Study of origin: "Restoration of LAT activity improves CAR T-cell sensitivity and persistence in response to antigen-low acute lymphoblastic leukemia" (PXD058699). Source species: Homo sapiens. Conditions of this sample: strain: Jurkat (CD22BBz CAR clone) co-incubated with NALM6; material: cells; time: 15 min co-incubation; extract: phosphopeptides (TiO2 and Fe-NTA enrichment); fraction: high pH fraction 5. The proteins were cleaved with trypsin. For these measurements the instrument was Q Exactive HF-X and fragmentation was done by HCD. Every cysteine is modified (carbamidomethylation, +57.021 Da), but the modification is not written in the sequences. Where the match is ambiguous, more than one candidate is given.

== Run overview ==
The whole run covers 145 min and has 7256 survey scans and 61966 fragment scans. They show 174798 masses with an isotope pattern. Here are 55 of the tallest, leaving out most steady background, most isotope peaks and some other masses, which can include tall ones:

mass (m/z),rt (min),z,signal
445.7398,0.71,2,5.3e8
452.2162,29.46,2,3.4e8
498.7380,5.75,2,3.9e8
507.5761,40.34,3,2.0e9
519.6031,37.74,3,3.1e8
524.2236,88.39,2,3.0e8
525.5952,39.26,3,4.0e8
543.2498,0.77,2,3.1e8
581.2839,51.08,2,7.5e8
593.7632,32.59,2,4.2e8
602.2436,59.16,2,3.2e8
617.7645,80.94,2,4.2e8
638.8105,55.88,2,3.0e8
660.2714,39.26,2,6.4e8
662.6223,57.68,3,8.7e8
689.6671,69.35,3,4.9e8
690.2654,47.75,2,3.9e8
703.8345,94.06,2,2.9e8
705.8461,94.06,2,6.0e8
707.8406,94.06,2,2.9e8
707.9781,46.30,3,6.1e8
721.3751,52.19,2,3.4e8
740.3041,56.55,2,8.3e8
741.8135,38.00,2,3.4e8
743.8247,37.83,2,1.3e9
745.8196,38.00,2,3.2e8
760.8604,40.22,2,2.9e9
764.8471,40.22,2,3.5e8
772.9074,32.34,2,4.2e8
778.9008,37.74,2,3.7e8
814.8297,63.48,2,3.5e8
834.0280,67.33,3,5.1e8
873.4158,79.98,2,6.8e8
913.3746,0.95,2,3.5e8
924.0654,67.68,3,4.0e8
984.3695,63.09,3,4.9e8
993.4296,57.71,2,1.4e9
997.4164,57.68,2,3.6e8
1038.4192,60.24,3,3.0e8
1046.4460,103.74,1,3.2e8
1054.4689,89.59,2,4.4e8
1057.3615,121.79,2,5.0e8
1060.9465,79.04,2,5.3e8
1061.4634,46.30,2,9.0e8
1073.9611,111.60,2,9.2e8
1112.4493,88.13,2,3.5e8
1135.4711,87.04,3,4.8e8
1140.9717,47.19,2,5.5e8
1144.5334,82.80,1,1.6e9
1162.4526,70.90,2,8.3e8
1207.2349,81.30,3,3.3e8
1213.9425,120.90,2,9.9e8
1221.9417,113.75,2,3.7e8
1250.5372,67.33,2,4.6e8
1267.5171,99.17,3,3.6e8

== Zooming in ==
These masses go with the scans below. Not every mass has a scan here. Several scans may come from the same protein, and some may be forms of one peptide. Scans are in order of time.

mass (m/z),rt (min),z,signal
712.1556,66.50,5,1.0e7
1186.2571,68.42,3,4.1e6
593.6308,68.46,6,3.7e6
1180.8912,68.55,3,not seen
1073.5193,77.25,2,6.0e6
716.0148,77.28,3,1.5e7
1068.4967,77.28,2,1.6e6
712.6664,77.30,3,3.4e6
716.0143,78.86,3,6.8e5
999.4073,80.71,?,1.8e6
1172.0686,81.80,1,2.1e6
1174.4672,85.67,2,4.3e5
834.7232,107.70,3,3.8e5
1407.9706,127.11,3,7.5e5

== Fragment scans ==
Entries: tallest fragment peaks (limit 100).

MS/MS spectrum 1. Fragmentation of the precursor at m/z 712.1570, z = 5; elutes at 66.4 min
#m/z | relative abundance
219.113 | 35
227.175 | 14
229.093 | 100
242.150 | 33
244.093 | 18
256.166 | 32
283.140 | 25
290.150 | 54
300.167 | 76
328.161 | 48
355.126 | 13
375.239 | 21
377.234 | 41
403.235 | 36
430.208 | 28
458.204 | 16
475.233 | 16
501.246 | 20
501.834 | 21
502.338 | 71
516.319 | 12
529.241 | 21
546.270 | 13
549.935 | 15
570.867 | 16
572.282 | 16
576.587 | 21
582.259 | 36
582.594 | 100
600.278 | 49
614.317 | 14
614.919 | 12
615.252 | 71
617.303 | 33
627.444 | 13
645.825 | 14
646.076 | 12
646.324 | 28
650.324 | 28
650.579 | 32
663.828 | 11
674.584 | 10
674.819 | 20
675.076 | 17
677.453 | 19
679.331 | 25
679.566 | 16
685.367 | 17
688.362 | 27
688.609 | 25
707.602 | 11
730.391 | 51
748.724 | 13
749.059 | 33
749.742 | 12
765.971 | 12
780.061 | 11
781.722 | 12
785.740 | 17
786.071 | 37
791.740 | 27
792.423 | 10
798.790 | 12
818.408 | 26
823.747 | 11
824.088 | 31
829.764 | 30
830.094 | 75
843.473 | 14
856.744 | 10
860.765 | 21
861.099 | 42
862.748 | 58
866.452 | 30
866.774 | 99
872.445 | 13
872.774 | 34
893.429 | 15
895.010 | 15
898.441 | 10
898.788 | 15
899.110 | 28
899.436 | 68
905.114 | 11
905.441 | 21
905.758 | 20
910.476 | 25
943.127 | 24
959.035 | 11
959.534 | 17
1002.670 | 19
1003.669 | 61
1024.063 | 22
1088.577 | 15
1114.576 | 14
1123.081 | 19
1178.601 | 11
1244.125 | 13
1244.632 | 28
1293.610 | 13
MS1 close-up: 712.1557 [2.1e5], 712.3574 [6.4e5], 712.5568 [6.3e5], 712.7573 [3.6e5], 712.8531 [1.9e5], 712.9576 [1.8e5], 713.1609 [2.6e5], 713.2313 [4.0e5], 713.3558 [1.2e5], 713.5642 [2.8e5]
Interpreted peaks:
mz,ion
229.09,b3
256.17,internal-AAL
290.15,internal-FAA
300.17,a4
328.16,b4
377.23,y3
403.24,internal-FAAL
458.20,b5-NH3
475.23,b5
502.34,y9(2+)
529.24,b6-NH3
546.27,b6
570.87,y10(2+)
600.28,b7-NH3
617.30,b7
627.44,internal-PPK[+4.0251]PAK[+4.0251]
677.45,y6
730.39,b8
765.97,y13(2+)
781.72,y19(3+)
843.47,b9
862.75,y21(3+)
895.01,y15(2+)
905.44,y22(3+)
943.13,y23(3+)
959.53,y16(2+)
1003.67,y9
1024.06,y17(2+)
1088.58,y18(2+)
1123.08,y19-H3PO4(2+)
1244.63,y21-H3PO4(2+)
1293.61,y21(2+)
Match: GGNVFAALIQDQS[+79.9663]EEEEEEEK[+4.0251]HPPK[+4.0251]PAK[+4.0251]PEK[+4.0251], 99%
From: ATP-binding cassette sub-family F member 1 (ABCF1, Q8NE71)

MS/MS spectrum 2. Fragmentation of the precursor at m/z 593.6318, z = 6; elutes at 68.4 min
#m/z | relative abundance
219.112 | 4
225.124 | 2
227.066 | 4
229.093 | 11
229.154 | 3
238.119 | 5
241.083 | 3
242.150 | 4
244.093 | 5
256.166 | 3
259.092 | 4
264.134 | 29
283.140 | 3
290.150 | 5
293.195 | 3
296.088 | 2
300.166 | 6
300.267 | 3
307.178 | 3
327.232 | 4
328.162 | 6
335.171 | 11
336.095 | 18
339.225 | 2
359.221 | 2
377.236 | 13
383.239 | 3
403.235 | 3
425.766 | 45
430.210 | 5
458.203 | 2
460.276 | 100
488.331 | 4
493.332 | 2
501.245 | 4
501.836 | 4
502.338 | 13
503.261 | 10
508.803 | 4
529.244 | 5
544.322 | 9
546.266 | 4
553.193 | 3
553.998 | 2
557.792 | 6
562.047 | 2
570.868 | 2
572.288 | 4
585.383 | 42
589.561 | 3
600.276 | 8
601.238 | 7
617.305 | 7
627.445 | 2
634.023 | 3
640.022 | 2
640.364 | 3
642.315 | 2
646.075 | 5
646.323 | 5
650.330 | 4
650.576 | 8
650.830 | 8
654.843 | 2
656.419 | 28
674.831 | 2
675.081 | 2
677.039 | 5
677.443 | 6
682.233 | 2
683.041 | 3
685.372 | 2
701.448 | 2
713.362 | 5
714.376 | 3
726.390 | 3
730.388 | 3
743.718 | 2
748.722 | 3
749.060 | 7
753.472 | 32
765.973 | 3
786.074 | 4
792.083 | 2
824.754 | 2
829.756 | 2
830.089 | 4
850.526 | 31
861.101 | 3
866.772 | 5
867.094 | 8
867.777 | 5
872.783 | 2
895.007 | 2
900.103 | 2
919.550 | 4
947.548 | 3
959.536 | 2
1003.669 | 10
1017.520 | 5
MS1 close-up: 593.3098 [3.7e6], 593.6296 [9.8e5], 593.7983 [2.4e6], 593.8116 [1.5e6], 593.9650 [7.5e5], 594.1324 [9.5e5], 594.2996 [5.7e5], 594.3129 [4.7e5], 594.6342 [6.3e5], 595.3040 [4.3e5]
The same neutral mass as scan 1, at another charge, but 2 min later. Recurring here: scan 1's y3, y6, y9, y9(2+), y10(2+), y13(2+), y15(2+) and y16(2+).
Interpreted peaks:
mz,ion
229.09,b3
300.17,a4
328.16,b4
339.23,y6(2+)
359.22,y3-H2O
377.24,y3
458.20,b5-NH3
493.33,y9-H2O(2+)
502.34,y9(2+)
529.24,b6-NH3
546.27,b6
554.00,y14(3+)
570.87,y10(2+)
600.28,b7-NH3
617.31,b7
640.02,y16(3+)
677.44,y6
683.04,y17(3+)
701.45,y12(2+)
713.36,b8-NH3
730.39,b8
765.97,y13(2+)
895.01,y15(2+)
959.54,y16(2+)
1003.67,y9
Match: GGNVFAALIQDQS[+79.9663]EEEEEEEK[+4.0251]HPPK[+4.0251]PAK[+4.0251]PEK[+4.0251], 99%
From: ATP-binding cassette sub-family F member 1 (ABCF1, Q8NE71)

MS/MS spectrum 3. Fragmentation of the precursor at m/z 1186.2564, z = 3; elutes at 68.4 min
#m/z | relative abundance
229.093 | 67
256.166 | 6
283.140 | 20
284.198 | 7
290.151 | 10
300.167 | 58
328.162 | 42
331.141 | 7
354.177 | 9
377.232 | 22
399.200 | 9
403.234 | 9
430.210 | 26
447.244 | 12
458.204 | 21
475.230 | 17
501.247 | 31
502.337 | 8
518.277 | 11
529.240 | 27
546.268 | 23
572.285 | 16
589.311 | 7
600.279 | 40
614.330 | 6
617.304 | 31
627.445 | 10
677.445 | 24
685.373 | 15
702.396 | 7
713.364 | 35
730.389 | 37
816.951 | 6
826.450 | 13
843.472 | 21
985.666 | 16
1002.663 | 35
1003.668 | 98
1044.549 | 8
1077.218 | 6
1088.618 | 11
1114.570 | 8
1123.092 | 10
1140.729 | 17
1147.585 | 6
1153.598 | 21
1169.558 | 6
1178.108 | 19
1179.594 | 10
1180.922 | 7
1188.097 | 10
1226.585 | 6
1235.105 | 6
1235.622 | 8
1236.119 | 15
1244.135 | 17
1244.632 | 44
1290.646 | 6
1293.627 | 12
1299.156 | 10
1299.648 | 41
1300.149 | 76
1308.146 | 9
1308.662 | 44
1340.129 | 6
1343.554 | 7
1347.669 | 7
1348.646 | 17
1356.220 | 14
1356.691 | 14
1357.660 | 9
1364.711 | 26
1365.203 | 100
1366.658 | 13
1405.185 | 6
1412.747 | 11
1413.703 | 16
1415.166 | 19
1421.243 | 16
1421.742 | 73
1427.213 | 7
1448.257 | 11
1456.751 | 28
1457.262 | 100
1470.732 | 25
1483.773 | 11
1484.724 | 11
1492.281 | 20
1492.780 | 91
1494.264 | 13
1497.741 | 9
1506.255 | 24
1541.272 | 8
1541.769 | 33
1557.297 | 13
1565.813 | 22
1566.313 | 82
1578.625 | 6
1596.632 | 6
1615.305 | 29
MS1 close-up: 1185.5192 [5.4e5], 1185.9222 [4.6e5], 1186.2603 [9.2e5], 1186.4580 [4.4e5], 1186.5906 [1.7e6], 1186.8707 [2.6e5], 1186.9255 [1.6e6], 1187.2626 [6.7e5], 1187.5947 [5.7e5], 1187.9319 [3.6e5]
Same neutral mass as scan 2, at another charge and at about the same time. Shared peaks include that scan's b4, b6, b7, b8, y3, y6, y9 and y9(2+).
Interpreted peaks:
mz,ion
229.09,b3
256.17,internal-AAL
290.15,internal-FAA
300.17,a4
328.16,b4
377.23,y3
403.23,internal-FAAL
458.20,b5-NH3
475.23,b5
502.34,y9(2+)
518.28,a6
529.24,b6-NH3
546.27,b6
589.31,a7
600.28,b7-NH3
617.30,b7
627.45,internal-PPK[+4.0251]PAK[+4.0251]
677.45,y6
702.40,a8
713.36,b8-NH3
730.39,b8
826.45,b9-NH3
843.47,b9
985.67,y9-H2O
1003.67,y9
1123.09,y19-H3PO4(2+)
1140.73,y10
1153.60,prec-H3PO4(3+)
1244.63,y21-H3PO4(2+)
1293.63,y21(2+)
1308.66,y22-H3PO4(2+)
1348.65,y22-H2O(2+)
1357.66,y22(2+)
1365.20,y23-H3PO4(2+)
1405.19,y23-H2O(2+)
1421.74,y24-H3PO4(2+)
1457.26,y25-H3PO4(2+)
1470.73,y24(2+)
1492.78,y26-H3PO4(2+)
1497.74,y25-NH3(2+)
1506.26,y25(2+)
1541.77,y26(2+)
1566.31,y27-H3PO4(2+)
1615.31,y27(2+)
Match: GGNVFAALIQDQS[+79.9663]EEEEEEEK[+4.0251]HPPK[+4.0251]PAK[+4.0251]PEK[+4.0251], 90%
From: ATP-binding cassette sub-family F member 1 (ABCF1, Q8NE71)

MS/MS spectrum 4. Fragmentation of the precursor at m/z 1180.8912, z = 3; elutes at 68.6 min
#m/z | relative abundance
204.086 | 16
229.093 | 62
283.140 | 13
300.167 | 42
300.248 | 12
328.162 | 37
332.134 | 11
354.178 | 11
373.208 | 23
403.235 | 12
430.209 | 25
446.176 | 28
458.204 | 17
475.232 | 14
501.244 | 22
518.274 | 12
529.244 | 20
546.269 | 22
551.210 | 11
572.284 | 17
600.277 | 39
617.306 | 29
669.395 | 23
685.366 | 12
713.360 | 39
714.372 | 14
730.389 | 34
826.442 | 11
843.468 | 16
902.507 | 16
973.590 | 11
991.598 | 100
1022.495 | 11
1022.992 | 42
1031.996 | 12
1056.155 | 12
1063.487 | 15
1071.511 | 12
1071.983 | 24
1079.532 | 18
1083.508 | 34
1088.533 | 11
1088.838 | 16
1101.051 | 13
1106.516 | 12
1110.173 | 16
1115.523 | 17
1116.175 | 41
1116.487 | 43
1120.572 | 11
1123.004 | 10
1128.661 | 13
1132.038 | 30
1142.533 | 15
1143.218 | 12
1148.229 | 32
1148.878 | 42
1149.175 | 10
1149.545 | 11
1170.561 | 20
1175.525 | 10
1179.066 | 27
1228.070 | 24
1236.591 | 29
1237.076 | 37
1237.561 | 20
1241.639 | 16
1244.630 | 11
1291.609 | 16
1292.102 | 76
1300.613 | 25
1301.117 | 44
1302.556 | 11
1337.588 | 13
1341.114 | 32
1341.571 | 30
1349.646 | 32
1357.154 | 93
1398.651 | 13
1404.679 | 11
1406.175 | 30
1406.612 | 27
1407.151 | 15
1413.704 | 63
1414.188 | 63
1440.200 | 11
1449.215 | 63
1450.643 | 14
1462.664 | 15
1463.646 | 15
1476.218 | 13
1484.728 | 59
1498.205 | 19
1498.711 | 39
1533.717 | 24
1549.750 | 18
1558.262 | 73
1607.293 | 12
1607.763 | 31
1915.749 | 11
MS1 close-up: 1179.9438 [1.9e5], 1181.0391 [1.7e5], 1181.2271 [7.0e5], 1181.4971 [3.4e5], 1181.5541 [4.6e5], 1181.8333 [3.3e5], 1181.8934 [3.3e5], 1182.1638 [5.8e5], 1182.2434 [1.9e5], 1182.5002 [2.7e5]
Against scan 2, this peptide measures about 16.10 Da lighter. Shared peaks include scan 2's b3, b4, b6, b7 and b8.
Interpreted peaks:
mz,ion
229.09,b3
300.17,a4
328.16,b4
373.21,y3
403.24,internal-FAAL
458.20,b5-NH3
475.23,b5
518.27,a6
529.24,b6-NH3
546.27,b6
600.28,b7-NH3
617.31,b7
669.40,y6
713.36,b8-NH3
730.39,b8
826.44,b9-NH3
843.47,b9
973.59,y9-H2O
991.60,y9
1071.51,y18-H2O(2+)
1128.66,y10
1148.23,prec-H3PO4(3+)
1179.07,y20-H3PO4(2+)
1228.07,y20(2+)
1236.59,y21-H3PO4(2+)
1300.61,y22-H3PO4(2+)
1301.12,y22-H3PO4(2+) isotope
1357.15,y23-H3PO4(2+)
1413.70,y24-H3PO4(2+)
1449.22,y25-H3PO4(2+)
1484.73,y26-H3PO4(2+)
1498.21,y25(2+)
1498.71,y25(2+) isotope
1533.72,y26(2+)
1558.26,y27-H3PO4(2+)
Match: GGNVFAALIQDQS[+79.9663]EEEEEEEKHPPKPAKPEK, 90%
From: ATP-binding cassette sub-family F member 1 (ABCF1, Q8NE71)

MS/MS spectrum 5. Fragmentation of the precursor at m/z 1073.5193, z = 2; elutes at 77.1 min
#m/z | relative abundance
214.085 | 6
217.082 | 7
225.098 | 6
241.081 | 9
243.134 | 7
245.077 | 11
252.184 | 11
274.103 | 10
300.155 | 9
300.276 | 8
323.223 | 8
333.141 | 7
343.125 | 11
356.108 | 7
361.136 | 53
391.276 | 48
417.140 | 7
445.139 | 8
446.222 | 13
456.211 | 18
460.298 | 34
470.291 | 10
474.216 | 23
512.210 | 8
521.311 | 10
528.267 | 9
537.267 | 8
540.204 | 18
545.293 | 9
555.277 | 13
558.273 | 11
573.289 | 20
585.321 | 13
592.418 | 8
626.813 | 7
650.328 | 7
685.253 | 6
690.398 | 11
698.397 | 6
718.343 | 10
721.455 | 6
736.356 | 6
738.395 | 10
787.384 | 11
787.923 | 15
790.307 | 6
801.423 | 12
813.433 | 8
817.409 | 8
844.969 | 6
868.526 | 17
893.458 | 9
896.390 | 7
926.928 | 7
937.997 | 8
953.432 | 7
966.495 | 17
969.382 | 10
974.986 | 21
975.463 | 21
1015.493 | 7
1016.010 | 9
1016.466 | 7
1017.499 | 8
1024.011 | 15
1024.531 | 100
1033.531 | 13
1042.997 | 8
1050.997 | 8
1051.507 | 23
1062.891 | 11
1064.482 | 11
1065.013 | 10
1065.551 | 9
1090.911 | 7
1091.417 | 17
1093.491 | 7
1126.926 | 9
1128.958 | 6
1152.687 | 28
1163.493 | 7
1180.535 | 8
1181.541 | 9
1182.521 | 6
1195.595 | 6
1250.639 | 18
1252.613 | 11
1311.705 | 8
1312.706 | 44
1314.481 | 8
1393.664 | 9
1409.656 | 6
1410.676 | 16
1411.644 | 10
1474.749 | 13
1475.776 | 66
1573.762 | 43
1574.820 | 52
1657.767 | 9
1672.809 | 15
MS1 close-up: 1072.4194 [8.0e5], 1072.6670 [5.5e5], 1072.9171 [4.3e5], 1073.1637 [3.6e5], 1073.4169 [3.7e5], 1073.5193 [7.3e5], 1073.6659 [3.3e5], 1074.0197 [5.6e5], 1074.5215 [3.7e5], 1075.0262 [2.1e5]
Interpreted peaks:
mz,ion
214.09,b3-H2O
243.13,internal-EI
274.10,internal-SGE
300.16,internal-GEI
333.14,a4
343.13,b4-H2O
361.14,b4
391.28,y3
446.22,a5
456.21,b5-H2O
460.30,y4-H3PO4
474.22,b5
545.29,a6
555.28,b6-H2O
558.27,y4
573.29,b6
592.42,y5-H3PO4
690.40,y5
718.34,b7-H2O
721.46,y6-H3PO4
736.36,b7
738.40,y12-H3PO4(2+)
787.38,y12(2+)
787.92,y13-H3PO4(2+)
801.42,y6-H2O
868.53,y7-H3PO4
893.46,y14(2+)
896.39,b8
926.93,b16(2+)
966.50,y7
1024.53,prec-H3PO4(2+)
1065.01,prec-NH3(2+)
1152.69,y10-H3PO4
1163.49,b11-NH3
1180.54,b11
1181.54,b11 isotope
1250.64,y10
1312.71,y11-H3PO4
1393.66,y11-NH3
1410.68,y11
1475.78,y12-H3PO4
1573.76,y12
1574.82,y13-H3PO4
1657.77,b15-H3PO4
1672.81,y13
Match: SSGEIVYCGQVFEK[+4.0251]S[+79.9663]PLR[+6.0201], 99%
From: Large ribosomal subunit protein eL20 (RPL18A, Q02543)

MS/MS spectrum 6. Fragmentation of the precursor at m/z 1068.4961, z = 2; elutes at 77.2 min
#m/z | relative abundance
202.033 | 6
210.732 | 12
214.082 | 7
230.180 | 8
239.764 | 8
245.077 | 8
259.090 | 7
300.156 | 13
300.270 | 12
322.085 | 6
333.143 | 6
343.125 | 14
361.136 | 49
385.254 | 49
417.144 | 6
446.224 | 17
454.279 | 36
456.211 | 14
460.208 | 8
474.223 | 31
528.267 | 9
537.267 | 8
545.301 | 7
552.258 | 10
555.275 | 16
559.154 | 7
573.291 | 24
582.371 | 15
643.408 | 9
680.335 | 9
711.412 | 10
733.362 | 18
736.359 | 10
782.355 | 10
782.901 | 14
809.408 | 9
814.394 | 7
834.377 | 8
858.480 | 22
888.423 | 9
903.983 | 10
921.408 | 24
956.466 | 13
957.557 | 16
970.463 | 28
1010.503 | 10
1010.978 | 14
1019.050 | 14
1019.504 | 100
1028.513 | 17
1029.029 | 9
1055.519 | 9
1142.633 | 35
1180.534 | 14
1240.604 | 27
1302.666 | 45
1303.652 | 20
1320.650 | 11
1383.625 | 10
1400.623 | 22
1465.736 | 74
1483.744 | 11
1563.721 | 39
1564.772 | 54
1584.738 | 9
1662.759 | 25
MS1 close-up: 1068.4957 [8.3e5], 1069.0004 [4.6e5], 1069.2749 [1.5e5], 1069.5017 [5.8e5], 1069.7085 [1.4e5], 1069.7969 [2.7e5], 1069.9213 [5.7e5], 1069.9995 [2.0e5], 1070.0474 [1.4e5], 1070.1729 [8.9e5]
Relative to scan 5, the neutral mass is about 10.05 Da lighter. Shared peaks include scan 5's b4, b5, b6, b7 and b11. Moved by the same mass, divided by the ion's charge: that scan's y7 to 956.47, y10 to 1240.60, y11 to 1400.62, y12 to 1563.72, y12(2+) to 782.36.
Interpreted peaks:
mz,ion
214.08,b3-H2O
300.16,internal-GEI
333.14,a4
343.13,b4-H2O
361.14,b4
385.25,y3
446.22,a5
454.28,y4-H3PO4
456.21,b5-H2O
474.22,b5
552.26,y4
555.28,b6-H2O
573.29,b6
582.37,y5-H3PO4
711.41,y6-H3PO4
733.36,y12-H3PO4(2+)
736.36,b7
782.36,y12(2+)
782.90,y13-H3PO4(2+)
809.41,y6
858.48,y7-H3PO4
888.42,y14(2+)
956.47,y7
957.56,y8-H3PO4
1019.50,prec-H3PO4(2+)
1055.52,y8
1142.63,y10-H3PO4
1180.53,b11
1240.60,y10
1302.67,y11-H3PO4
1383.63,y11-NH3
1400.62,y11
1465.74,y12-H3PO4
1563.72,y12
1564.77,y13-H3PO4
1584.74,b14
1662.76,y13
Match: SSGEIVYCGQVFEKS[+79.9663]PLR, 99%
From: Large ribosomal subunit protein eL20 (RPL18A, Q02543)

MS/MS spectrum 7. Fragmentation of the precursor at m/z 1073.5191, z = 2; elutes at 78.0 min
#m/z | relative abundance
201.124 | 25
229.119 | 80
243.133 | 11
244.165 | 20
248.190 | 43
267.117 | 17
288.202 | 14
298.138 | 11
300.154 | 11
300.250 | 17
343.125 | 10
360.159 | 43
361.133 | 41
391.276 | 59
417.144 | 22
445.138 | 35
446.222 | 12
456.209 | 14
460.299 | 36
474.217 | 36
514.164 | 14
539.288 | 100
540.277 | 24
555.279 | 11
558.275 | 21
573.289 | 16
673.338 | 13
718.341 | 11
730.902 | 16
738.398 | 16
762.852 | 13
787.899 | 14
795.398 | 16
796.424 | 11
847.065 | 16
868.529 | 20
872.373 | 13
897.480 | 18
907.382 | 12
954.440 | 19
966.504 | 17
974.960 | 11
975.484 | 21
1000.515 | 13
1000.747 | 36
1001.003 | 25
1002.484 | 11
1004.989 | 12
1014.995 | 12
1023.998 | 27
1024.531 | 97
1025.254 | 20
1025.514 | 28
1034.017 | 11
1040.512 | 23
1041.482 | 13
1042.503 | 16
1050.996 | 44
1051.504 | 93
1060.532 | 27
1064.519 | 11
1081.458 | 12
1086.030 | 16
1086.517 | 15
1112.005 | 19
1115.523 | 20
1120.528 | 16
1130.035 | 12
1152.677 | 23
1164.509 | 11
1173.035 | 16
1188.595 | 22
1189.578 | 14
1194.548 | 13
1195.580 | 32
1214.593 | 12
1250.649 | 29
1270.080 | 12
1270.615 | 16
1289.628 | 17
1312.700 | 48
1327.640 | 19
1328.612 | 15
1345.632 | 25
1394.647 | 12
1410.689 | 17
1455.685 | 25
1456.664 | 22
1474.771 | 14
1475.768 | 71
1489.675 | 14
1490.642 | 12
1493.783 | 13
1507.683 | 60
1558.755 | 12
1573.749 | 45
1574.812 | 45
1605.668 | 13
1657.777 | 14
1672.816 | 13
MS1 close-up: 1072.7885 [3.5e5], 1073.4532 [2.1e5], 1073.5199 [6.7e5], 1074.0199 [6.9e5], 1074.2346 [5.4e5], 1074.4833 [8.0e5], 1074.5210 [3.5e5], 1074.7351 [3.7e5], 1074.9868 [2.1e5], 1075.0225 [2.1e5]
The same precursor as scan 5. The peaks in common include that scan's b6, y3, y4, y7, y10, y11, y12 and y13.
Interpreted peaks:
mz,ion
300.15,internal-GEI
343.13,b4-H2O
361.13,b4
391.28,y3
446.22,a5
456.21,b5-H2O
460.30,y4-H3PO4
474.22,b5
555.28,b6-H2O
558.28,y4
573.29,b6
718.34,b7-H2O
738.40,y12-H3PO4(2+)
868.53,y7-H3PO4
966.50,y7
1024.53,prec-H3PO4(2+)
1064.52,prec-H2O(2+)
1081.46,b10
1152.68,y10-H3PO4
1250.65,y10
1312.70,y11-H3PO4
1410.69,y11
1456.66,b13
1475.77,y12-H3PO4
1573.75,y12
1657.78,b15-H3PO4
1672.82,y13
Match: SSGEIVYCGQVFEK[+4.0251]S[+79.9663]PLR[+6.0201], 99%
From: Large ribosomal subunit protein eL20 (RPL18A, Q02543)

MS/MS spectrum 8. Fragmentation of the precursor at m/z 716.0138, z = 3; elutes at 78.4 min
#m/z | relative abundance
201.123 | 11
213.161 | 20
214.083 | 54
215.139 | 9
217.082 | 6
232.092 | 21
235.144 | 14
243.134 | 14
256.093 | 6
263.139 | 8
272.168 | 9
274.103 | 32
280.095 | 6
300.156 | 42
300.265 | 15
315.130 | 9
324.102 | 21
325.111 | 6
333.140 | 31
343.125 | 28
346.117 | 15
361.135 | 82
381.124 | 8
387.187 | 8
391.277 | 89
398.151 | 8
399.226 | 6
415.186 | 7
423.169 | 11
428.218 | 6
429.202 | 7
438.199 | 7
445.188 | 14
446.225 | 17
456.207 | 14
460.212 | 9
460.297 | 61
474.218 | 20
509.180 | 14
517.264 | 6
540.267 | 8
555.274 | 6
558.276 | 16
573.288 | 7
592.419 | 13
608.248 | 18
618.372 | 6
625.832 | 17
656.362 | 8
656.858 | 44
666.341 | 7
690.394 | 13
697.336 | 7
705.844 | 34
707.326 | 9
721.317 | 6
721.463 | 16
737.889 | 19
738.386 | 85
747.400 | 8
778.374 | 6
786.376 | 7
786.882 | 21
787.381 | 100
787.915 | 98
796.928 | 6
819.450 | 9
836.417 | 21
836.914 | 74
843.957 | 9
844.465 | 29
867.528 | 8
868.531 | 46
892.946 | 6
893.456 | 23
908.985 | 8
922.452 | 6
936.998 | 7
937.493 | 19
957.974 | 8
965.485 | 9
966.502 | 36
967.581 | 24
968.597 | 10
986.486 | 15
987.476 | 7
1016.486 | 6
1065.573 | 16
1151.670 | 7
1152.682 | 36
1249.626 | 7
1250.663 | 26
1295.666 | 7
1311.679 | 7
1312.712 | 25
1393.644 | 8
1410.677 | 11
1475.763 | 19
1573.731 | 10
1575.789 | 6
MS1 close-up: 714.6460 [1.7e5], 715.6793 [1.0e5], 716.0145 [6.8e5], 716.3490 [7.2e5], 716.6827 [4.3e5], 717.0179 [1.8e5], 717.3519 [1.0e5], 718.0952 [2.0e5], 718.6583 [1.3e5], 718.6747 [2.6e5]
Same neutral mass as scan 7, at another charge and at about the same time. Recurring here: scan 7's b5, b6, y3, y4, y7, y10, y11 and y12.
Interpreted peaks:
mz,ion
213.16,internal-IV
214.08,b3-H2O
215.14,internal-EI-CO
232.09,b3
235.14,internal-VY-CO
243.13,internal-EI
256.09,internal-SGE-H2O
263.14,internal-VY
274.10,internal-SGE
300.16,internal-GEI
324.10,internal-YC
333.14,a4
343.13,b4-H2O
346.12,internal-CGQ
361.14,b4
381.12,internal-YCG
387.19,internal-SGEI
391.28,y3
399.23,internal-GEIV
423.17,internal-VYC
445.19,internal-CGQV
446.23,a5
456.21,b5-H2O
460.30,y4-H3PO4
474.22,b5
509.18,internal-YCGQ
540.27,y4-H2O
555.27,b6-H2O
558.28,y4
573.29,b6
592.42,y5-H3PO4
625.83,y10(2+)
656.86,y11-H3PO4(2+)
690.39,y5
697.34,y11-NH3(2+)
705.84,y11(2+)
721.46,y6-H3PO4
738.39,y12-H3PO4(2+)
778.37,y12-H2O(2+)
786.38,b14-NH3(2+)
787.38,y12(2+)
787.92,y13-H3PO4(2+)
819.45,y6
836.91,y13(2+)
844.47,y14-H3PO4(2+)
868.53,y7-H3PO4
893.46,y14(2+)
908.99,y15-H3PO4(2+)
937.49,y16-H3PO4(2+)
957.97,y15(2+)
966.50,y7
967.58,y8-H3PO4
986.49,y16(2+)
1065.57,y8
1152.68,y10-H3PO4
1250.66,y10
1312.71,y11-H3PO4
1393.64,y11-NH3
1410.68,y11
1475.76,y12-H3PO4
1573.73,y12
Match: SSGEIVYCGQVFEK[+4.0251]S[+79.9663]PLR[+6.0201], 99%
From: Large ribosomal subunit protein eL20 (RPL18A, Q02543)

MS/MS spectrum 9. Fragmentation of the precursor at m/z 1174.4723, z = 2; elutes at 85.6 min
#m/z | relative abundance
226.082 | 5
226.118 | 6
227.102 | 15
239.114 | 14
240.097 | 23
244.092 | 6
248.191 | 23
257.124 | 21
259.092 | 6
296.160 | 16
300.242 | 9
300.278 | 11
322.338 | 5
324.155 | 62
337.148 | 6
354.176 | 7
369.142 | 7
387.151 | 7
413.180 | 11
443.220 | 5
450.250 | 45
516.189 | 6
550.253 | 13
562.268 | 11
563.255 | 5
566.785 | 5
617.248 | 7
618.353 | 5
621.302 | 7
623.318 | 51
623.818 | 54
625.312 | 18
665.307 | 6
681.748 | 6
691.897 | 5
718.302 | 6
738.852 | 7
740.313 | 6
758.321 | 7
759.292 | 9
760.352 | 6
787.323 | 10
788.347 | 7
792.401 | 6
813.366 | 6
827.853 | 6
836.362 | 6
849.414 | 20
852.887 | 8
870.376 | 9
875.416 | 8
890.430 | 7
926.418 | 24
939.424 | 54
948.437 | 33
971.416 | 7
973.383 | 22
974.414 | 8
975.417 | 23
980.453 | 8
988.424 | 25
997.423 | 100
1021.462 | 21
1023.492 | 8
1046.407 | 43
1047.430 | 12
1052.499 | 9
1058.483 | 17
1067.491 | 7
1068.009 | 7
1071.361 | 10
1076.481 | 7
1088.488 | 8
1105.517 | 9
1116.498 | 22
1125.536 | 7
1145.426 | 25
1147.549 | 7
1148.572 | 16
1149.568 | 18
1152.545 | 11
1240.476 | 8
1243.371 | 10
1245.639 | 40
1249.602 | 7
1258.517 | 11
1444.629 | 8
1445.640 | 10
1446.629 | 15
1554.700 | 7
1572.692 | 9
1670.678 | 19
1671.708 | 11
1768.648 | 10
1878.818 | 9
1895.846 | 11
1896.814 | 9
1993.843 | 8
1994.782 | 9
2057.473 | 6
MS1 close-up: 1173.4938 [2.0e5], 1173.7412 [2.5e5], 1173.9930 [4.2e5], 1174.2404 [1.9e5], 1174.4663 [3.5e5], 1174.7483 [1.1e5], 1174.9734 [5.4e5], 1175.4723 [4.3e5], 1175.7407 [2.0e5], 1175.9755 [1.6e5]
Interpreted peaks:
mz,ion
239.11,b2-H2O
240.10,b2-NH3
257.12,b2
324.16,internal-PPE
337.15,b3-NH3
354.18,b3
413.18,internal-PEW
450.25,y4
550.25,internal-PPEPE
562.27,b5-H2O
563.26,b5-NH3
617.25,y5
718.30,y6
787.32,y7-H3PO4
788.35,b7-H2O
973.38,y9-H3PO4
975.42,b8-NH3
997.42,y18-H3PO4(2+)
1046.41,y18(2+)
1071.36,y9
1088.49,b9-NH3
1105.52,b9
1145.43,y11-H3PO4
1258.52,y12-H3PO4
1445.64,b13-H2O
1446.63,b13-NH3
1670.68,y15-H3PO4
1768.65,y15
1896.81,y17-H3PO4
1993.84,y18-H3PO4
1994.78,y17
Match: QQPPEPEWIGDGES[+79.9663]TS[+79.9663]PSDK[+4.0251], 70% / QQPPEPEWIGDGEST[+79.9663]S[+79.9663]PSDK[+4.0251], 25%
From: ATP-binding cassette sub-family F member 1 (ABCF1, Q8NE71)

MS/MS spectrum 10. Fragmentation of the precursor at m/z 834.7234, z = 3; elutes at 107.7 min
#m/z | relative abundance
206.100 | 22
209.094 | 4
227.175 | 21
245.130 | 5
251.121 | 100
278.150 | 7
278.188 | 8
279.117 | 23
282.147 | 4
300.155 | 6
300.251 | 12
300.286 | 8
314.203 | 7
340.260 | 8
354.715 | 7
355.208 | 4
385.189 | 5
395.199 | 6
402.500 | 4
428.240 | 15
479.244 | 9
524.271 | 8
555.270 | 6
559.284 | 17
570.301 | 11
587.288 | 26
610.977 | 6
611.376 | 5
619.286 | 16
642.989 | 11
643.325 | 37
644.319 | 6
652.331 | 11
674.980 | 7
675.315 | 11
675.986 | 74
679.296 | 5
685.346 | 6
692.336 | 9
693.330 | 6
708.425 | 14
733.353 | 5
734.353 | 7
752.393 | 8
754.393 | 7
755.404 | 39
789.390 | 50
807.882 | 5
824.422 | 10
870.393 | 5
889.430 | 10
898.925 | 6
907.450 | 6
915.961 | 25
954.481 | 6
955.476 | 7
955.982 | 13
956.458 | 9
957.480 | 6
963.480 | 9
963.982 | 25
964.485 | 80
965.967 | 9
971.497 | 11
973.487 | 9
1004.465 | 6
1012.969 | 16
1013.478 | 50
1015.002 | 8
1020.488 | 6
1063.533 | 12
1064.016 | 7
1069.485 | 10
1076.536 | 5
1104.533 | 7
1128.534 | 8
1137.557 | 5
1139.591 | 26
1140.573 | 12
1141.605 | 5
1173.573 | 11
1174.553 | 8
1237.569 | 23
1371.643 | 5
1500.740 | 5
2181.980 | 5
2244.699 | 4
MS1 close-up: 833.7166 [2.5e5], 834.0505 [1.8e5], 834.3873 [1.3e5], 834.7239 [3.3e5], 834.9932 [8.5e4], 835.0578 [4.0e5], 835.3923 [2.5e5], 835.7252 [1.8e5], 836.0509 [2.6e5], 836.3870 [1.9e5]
Interpreted peaks:
mz,ion
245.13,internal-FP
251.12,a2
279.12,b2
282.15,internal-PPS
314.20,y2
428.24,y3
524.27,internal-PPSLE
559.28,y4
570.30,y10-H3PO4(2+)
619.29,y10(2+)
652.33,internal-PPSLEQ
679.30,y11-NH3(2+)
692.34,internal-PSLEQH
755.40,y6
824.42,y7-H3PO4
915.96,y16-H3PO4(2+)
964.49,y17-H3PO4(2+)
971.50,y8-H3PO4
1004.47,y17-H2O(2+)
1013.48,y17(2+)
1015.00,y18-H3PO4(2+)
1063.53,y19-H3PO4(2+)
1064.02,y18(2+)
1069.49,y8
1128.53,b10
1139.59,y10-H3PO4
1237.57,y10
Match: MFPTPPSLEQHPAFS[+79.9663]PVMNYK[+4.0251], 99%
From: Mediator of RNA polymerase II transcription subunit 13-like (MED13L, Q71F56)

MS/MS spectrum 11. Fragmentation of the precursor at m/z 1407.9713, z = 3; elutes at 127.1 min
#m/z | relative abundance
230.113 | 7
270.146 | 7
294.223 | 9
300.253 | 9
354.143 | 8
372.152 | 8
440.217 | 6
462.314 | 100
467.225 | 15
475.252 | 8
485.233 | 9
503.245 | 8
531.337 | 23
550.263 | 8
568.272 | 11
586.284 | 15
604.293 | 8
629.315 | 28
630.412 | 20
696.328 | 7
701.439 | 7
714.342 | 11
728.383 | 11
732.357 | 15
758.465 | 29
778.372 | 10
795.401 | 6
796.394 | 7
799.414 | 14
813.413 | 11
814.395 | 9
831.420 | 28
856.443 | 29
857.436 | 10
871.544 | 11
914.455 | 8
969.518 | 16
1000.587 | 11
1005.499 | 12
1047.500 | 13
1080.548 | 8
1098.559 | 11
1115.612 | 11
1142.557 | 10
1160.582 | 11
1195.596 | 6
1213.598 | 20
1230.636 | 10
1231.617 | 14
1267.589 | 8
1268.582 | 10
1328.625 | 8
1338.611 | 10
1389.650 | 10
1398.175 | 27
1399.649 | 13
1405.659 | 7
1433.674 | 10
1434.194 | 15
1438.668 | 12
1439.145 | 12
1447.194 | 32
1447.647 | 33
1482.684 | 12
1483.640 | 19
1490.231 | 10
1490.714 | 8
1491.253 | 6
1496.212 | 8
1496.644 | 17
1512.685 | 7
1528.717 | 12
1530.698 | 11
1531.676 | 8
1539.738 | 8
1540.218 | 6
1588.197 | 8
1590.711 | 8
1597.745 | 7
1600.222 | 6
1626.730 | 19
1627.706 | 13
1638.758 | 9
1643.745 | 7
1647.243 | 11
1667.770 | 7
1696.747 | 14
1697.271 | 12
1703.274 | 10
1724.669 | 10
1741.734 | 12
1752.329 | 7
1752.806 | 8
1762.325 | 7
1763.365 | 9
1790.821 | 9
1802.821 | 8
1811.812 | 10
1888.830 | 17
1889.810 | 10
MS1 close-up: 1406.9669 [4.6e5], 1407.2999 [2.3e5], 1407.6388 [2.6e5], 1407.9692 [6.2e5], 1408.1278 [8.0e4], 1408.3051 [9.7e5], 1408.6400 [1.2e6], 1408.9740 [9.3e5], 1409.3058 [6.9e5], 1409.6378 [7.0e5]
Interpreted peaks:
mz,ion
230.11,internal-TQ
294.22,y2
372.15,b5-H2O
462.31,y4
475.25,a6
485.23,b6-H2O
503.25,b6
531.34,y5-H3PO4
550.26,internal-PSLHD
586.28,b7-H2O
604.29,b7
629.32,y5
630.41,y6-H3PO4
701.44,y7-H3PO4
714.34,b8-H2O
728.38,y6
732.36,b8
758.47,y8-H3PO4
799.41,y7
813.41,b9-H2O
814.40,b9-NH3
831.42,b9
856.44,y8
871.54,y9-H3PO4
914.46,b10-H2O
969.52,y9
1000.59,y10-H3PO4
1047.50,b11
1080.55,y10-H2O
1098.56,y10
1115.61,y11-H3PO4
1142.56,b12-H2O
1160.58,b12
1195.60,y11-H2O
1213.60,y11
1230.64,y12-H3PO4
1231.62,b13
1328.63,y12
1439.15,b27-NH3(2+)
1447.65,b27(2+)
1482.68,y27-H3PO4(2+)
1496.64,b28-NH3(2+)
1512.69,y14-H3PO4
1531.68,y27(2+)
1588.20,y28(2+)
1626.73,y15-H3PO4
1647.24,y30-H3PO4(2+)
1724.67,y15
1741.73,y16-H3PO4
1888.83,y17-H3PO4
Match: AGSSSLTQVTDLAPSLHDLDNIFDNS[+79.9663]DDDELGAVS[+79.9663]PALR[+6.0201], 98%
From: Mediator of RNA polymerase II transcription subunit 13-like (MED13L, Q71F56)

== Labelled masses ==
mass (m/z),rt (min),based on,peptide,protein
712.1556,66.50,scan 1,GGNVFAALIQDQS[+79.9663]EEEEEEEK[+4.0251]HPPK[+4.0251]PAK[+4.0251]PEK[+4.0251],ABCF1
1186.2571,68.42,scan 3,GGNVFAALIQDQS[+79.9663]EEEEEEEK[+4.0251]HPPK[+4.0251]PAK[+4.0251]PEK[+4.0251],ABCF1
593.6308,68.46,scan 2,GGNVFAALIQDQS[+79.9663]EEEEEEEK[+4.0251]HPPK[+4.0251]PAK[+4.0251]PEK[+4.0251],ABCF1
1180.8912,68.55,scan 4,GGNVFAALIQDQS[+79.9663]EEEEEEEKHPPKPAKPEK,ABCF1
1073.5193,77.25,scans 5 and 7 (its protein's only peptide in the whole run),SSGEIVYCGQVFEK[+4.0251]S[+79.9663]PLR[+6.0201],RPL18A (rests on one peptide)
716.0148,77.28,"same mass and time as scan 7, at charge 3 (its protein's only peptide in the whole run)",SSGEIVYCGQVFEK[+4.0251]S[+79.9663]PLR[+6.0201],RPL18A (rests on one peptide)
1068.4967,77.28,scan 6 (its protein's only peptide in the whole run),SSGEIVYCGQVFEKS[+79.9663]PLR,RPL18A (rests on one peptide)
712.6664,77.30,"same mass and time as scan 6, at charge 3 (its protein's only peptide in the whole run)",SSGEIVYCGQVFEKS[+79.9663]PLR,RPL18A (rests on one peptide)
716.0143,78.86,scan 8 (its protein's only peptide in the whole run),SSGEIVYCGQVFEK[+4.0251]S[+79.9663]PLR[+6.0201],RPL18A (rests on one peptide)
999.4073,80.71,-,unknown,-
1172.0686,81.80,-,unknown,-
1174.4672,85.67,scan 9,QQPPEPEWIGDGES[+79.9663]TS[+79.9663]PSDK[+4.0251] (site uncertain),ABCF1
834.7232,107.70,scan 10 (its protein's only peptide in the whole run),MFPTPPSLEQHPAFS[+79.9663]PVMNYK[+4.0251],MED13L (rests on one peptide)
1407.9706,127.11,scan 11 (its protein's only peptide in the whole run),AGSSSLTQVTDLAPSLHDLDNIFDNS[+79.9663]DDDELGAVS[+79.9663]PALR[+6.0201],MED13L (rests on one peptide)

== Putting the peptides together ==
- Scans 1, 2, 3, 4 and 9: 2 peptides of ATP-binding cassette sub-family F member 1 (ABCF1, Q8NE71). These scans cover residues 7-26 and 128-158 of its 845 residues.
- Scans 10 and 11: 2 peptides of Mediator of RNA polymerase II transcription subunit 13-like (MED13L, Q71F56). These scans cover residues 792-830 and 864-884 of its 2210 residues.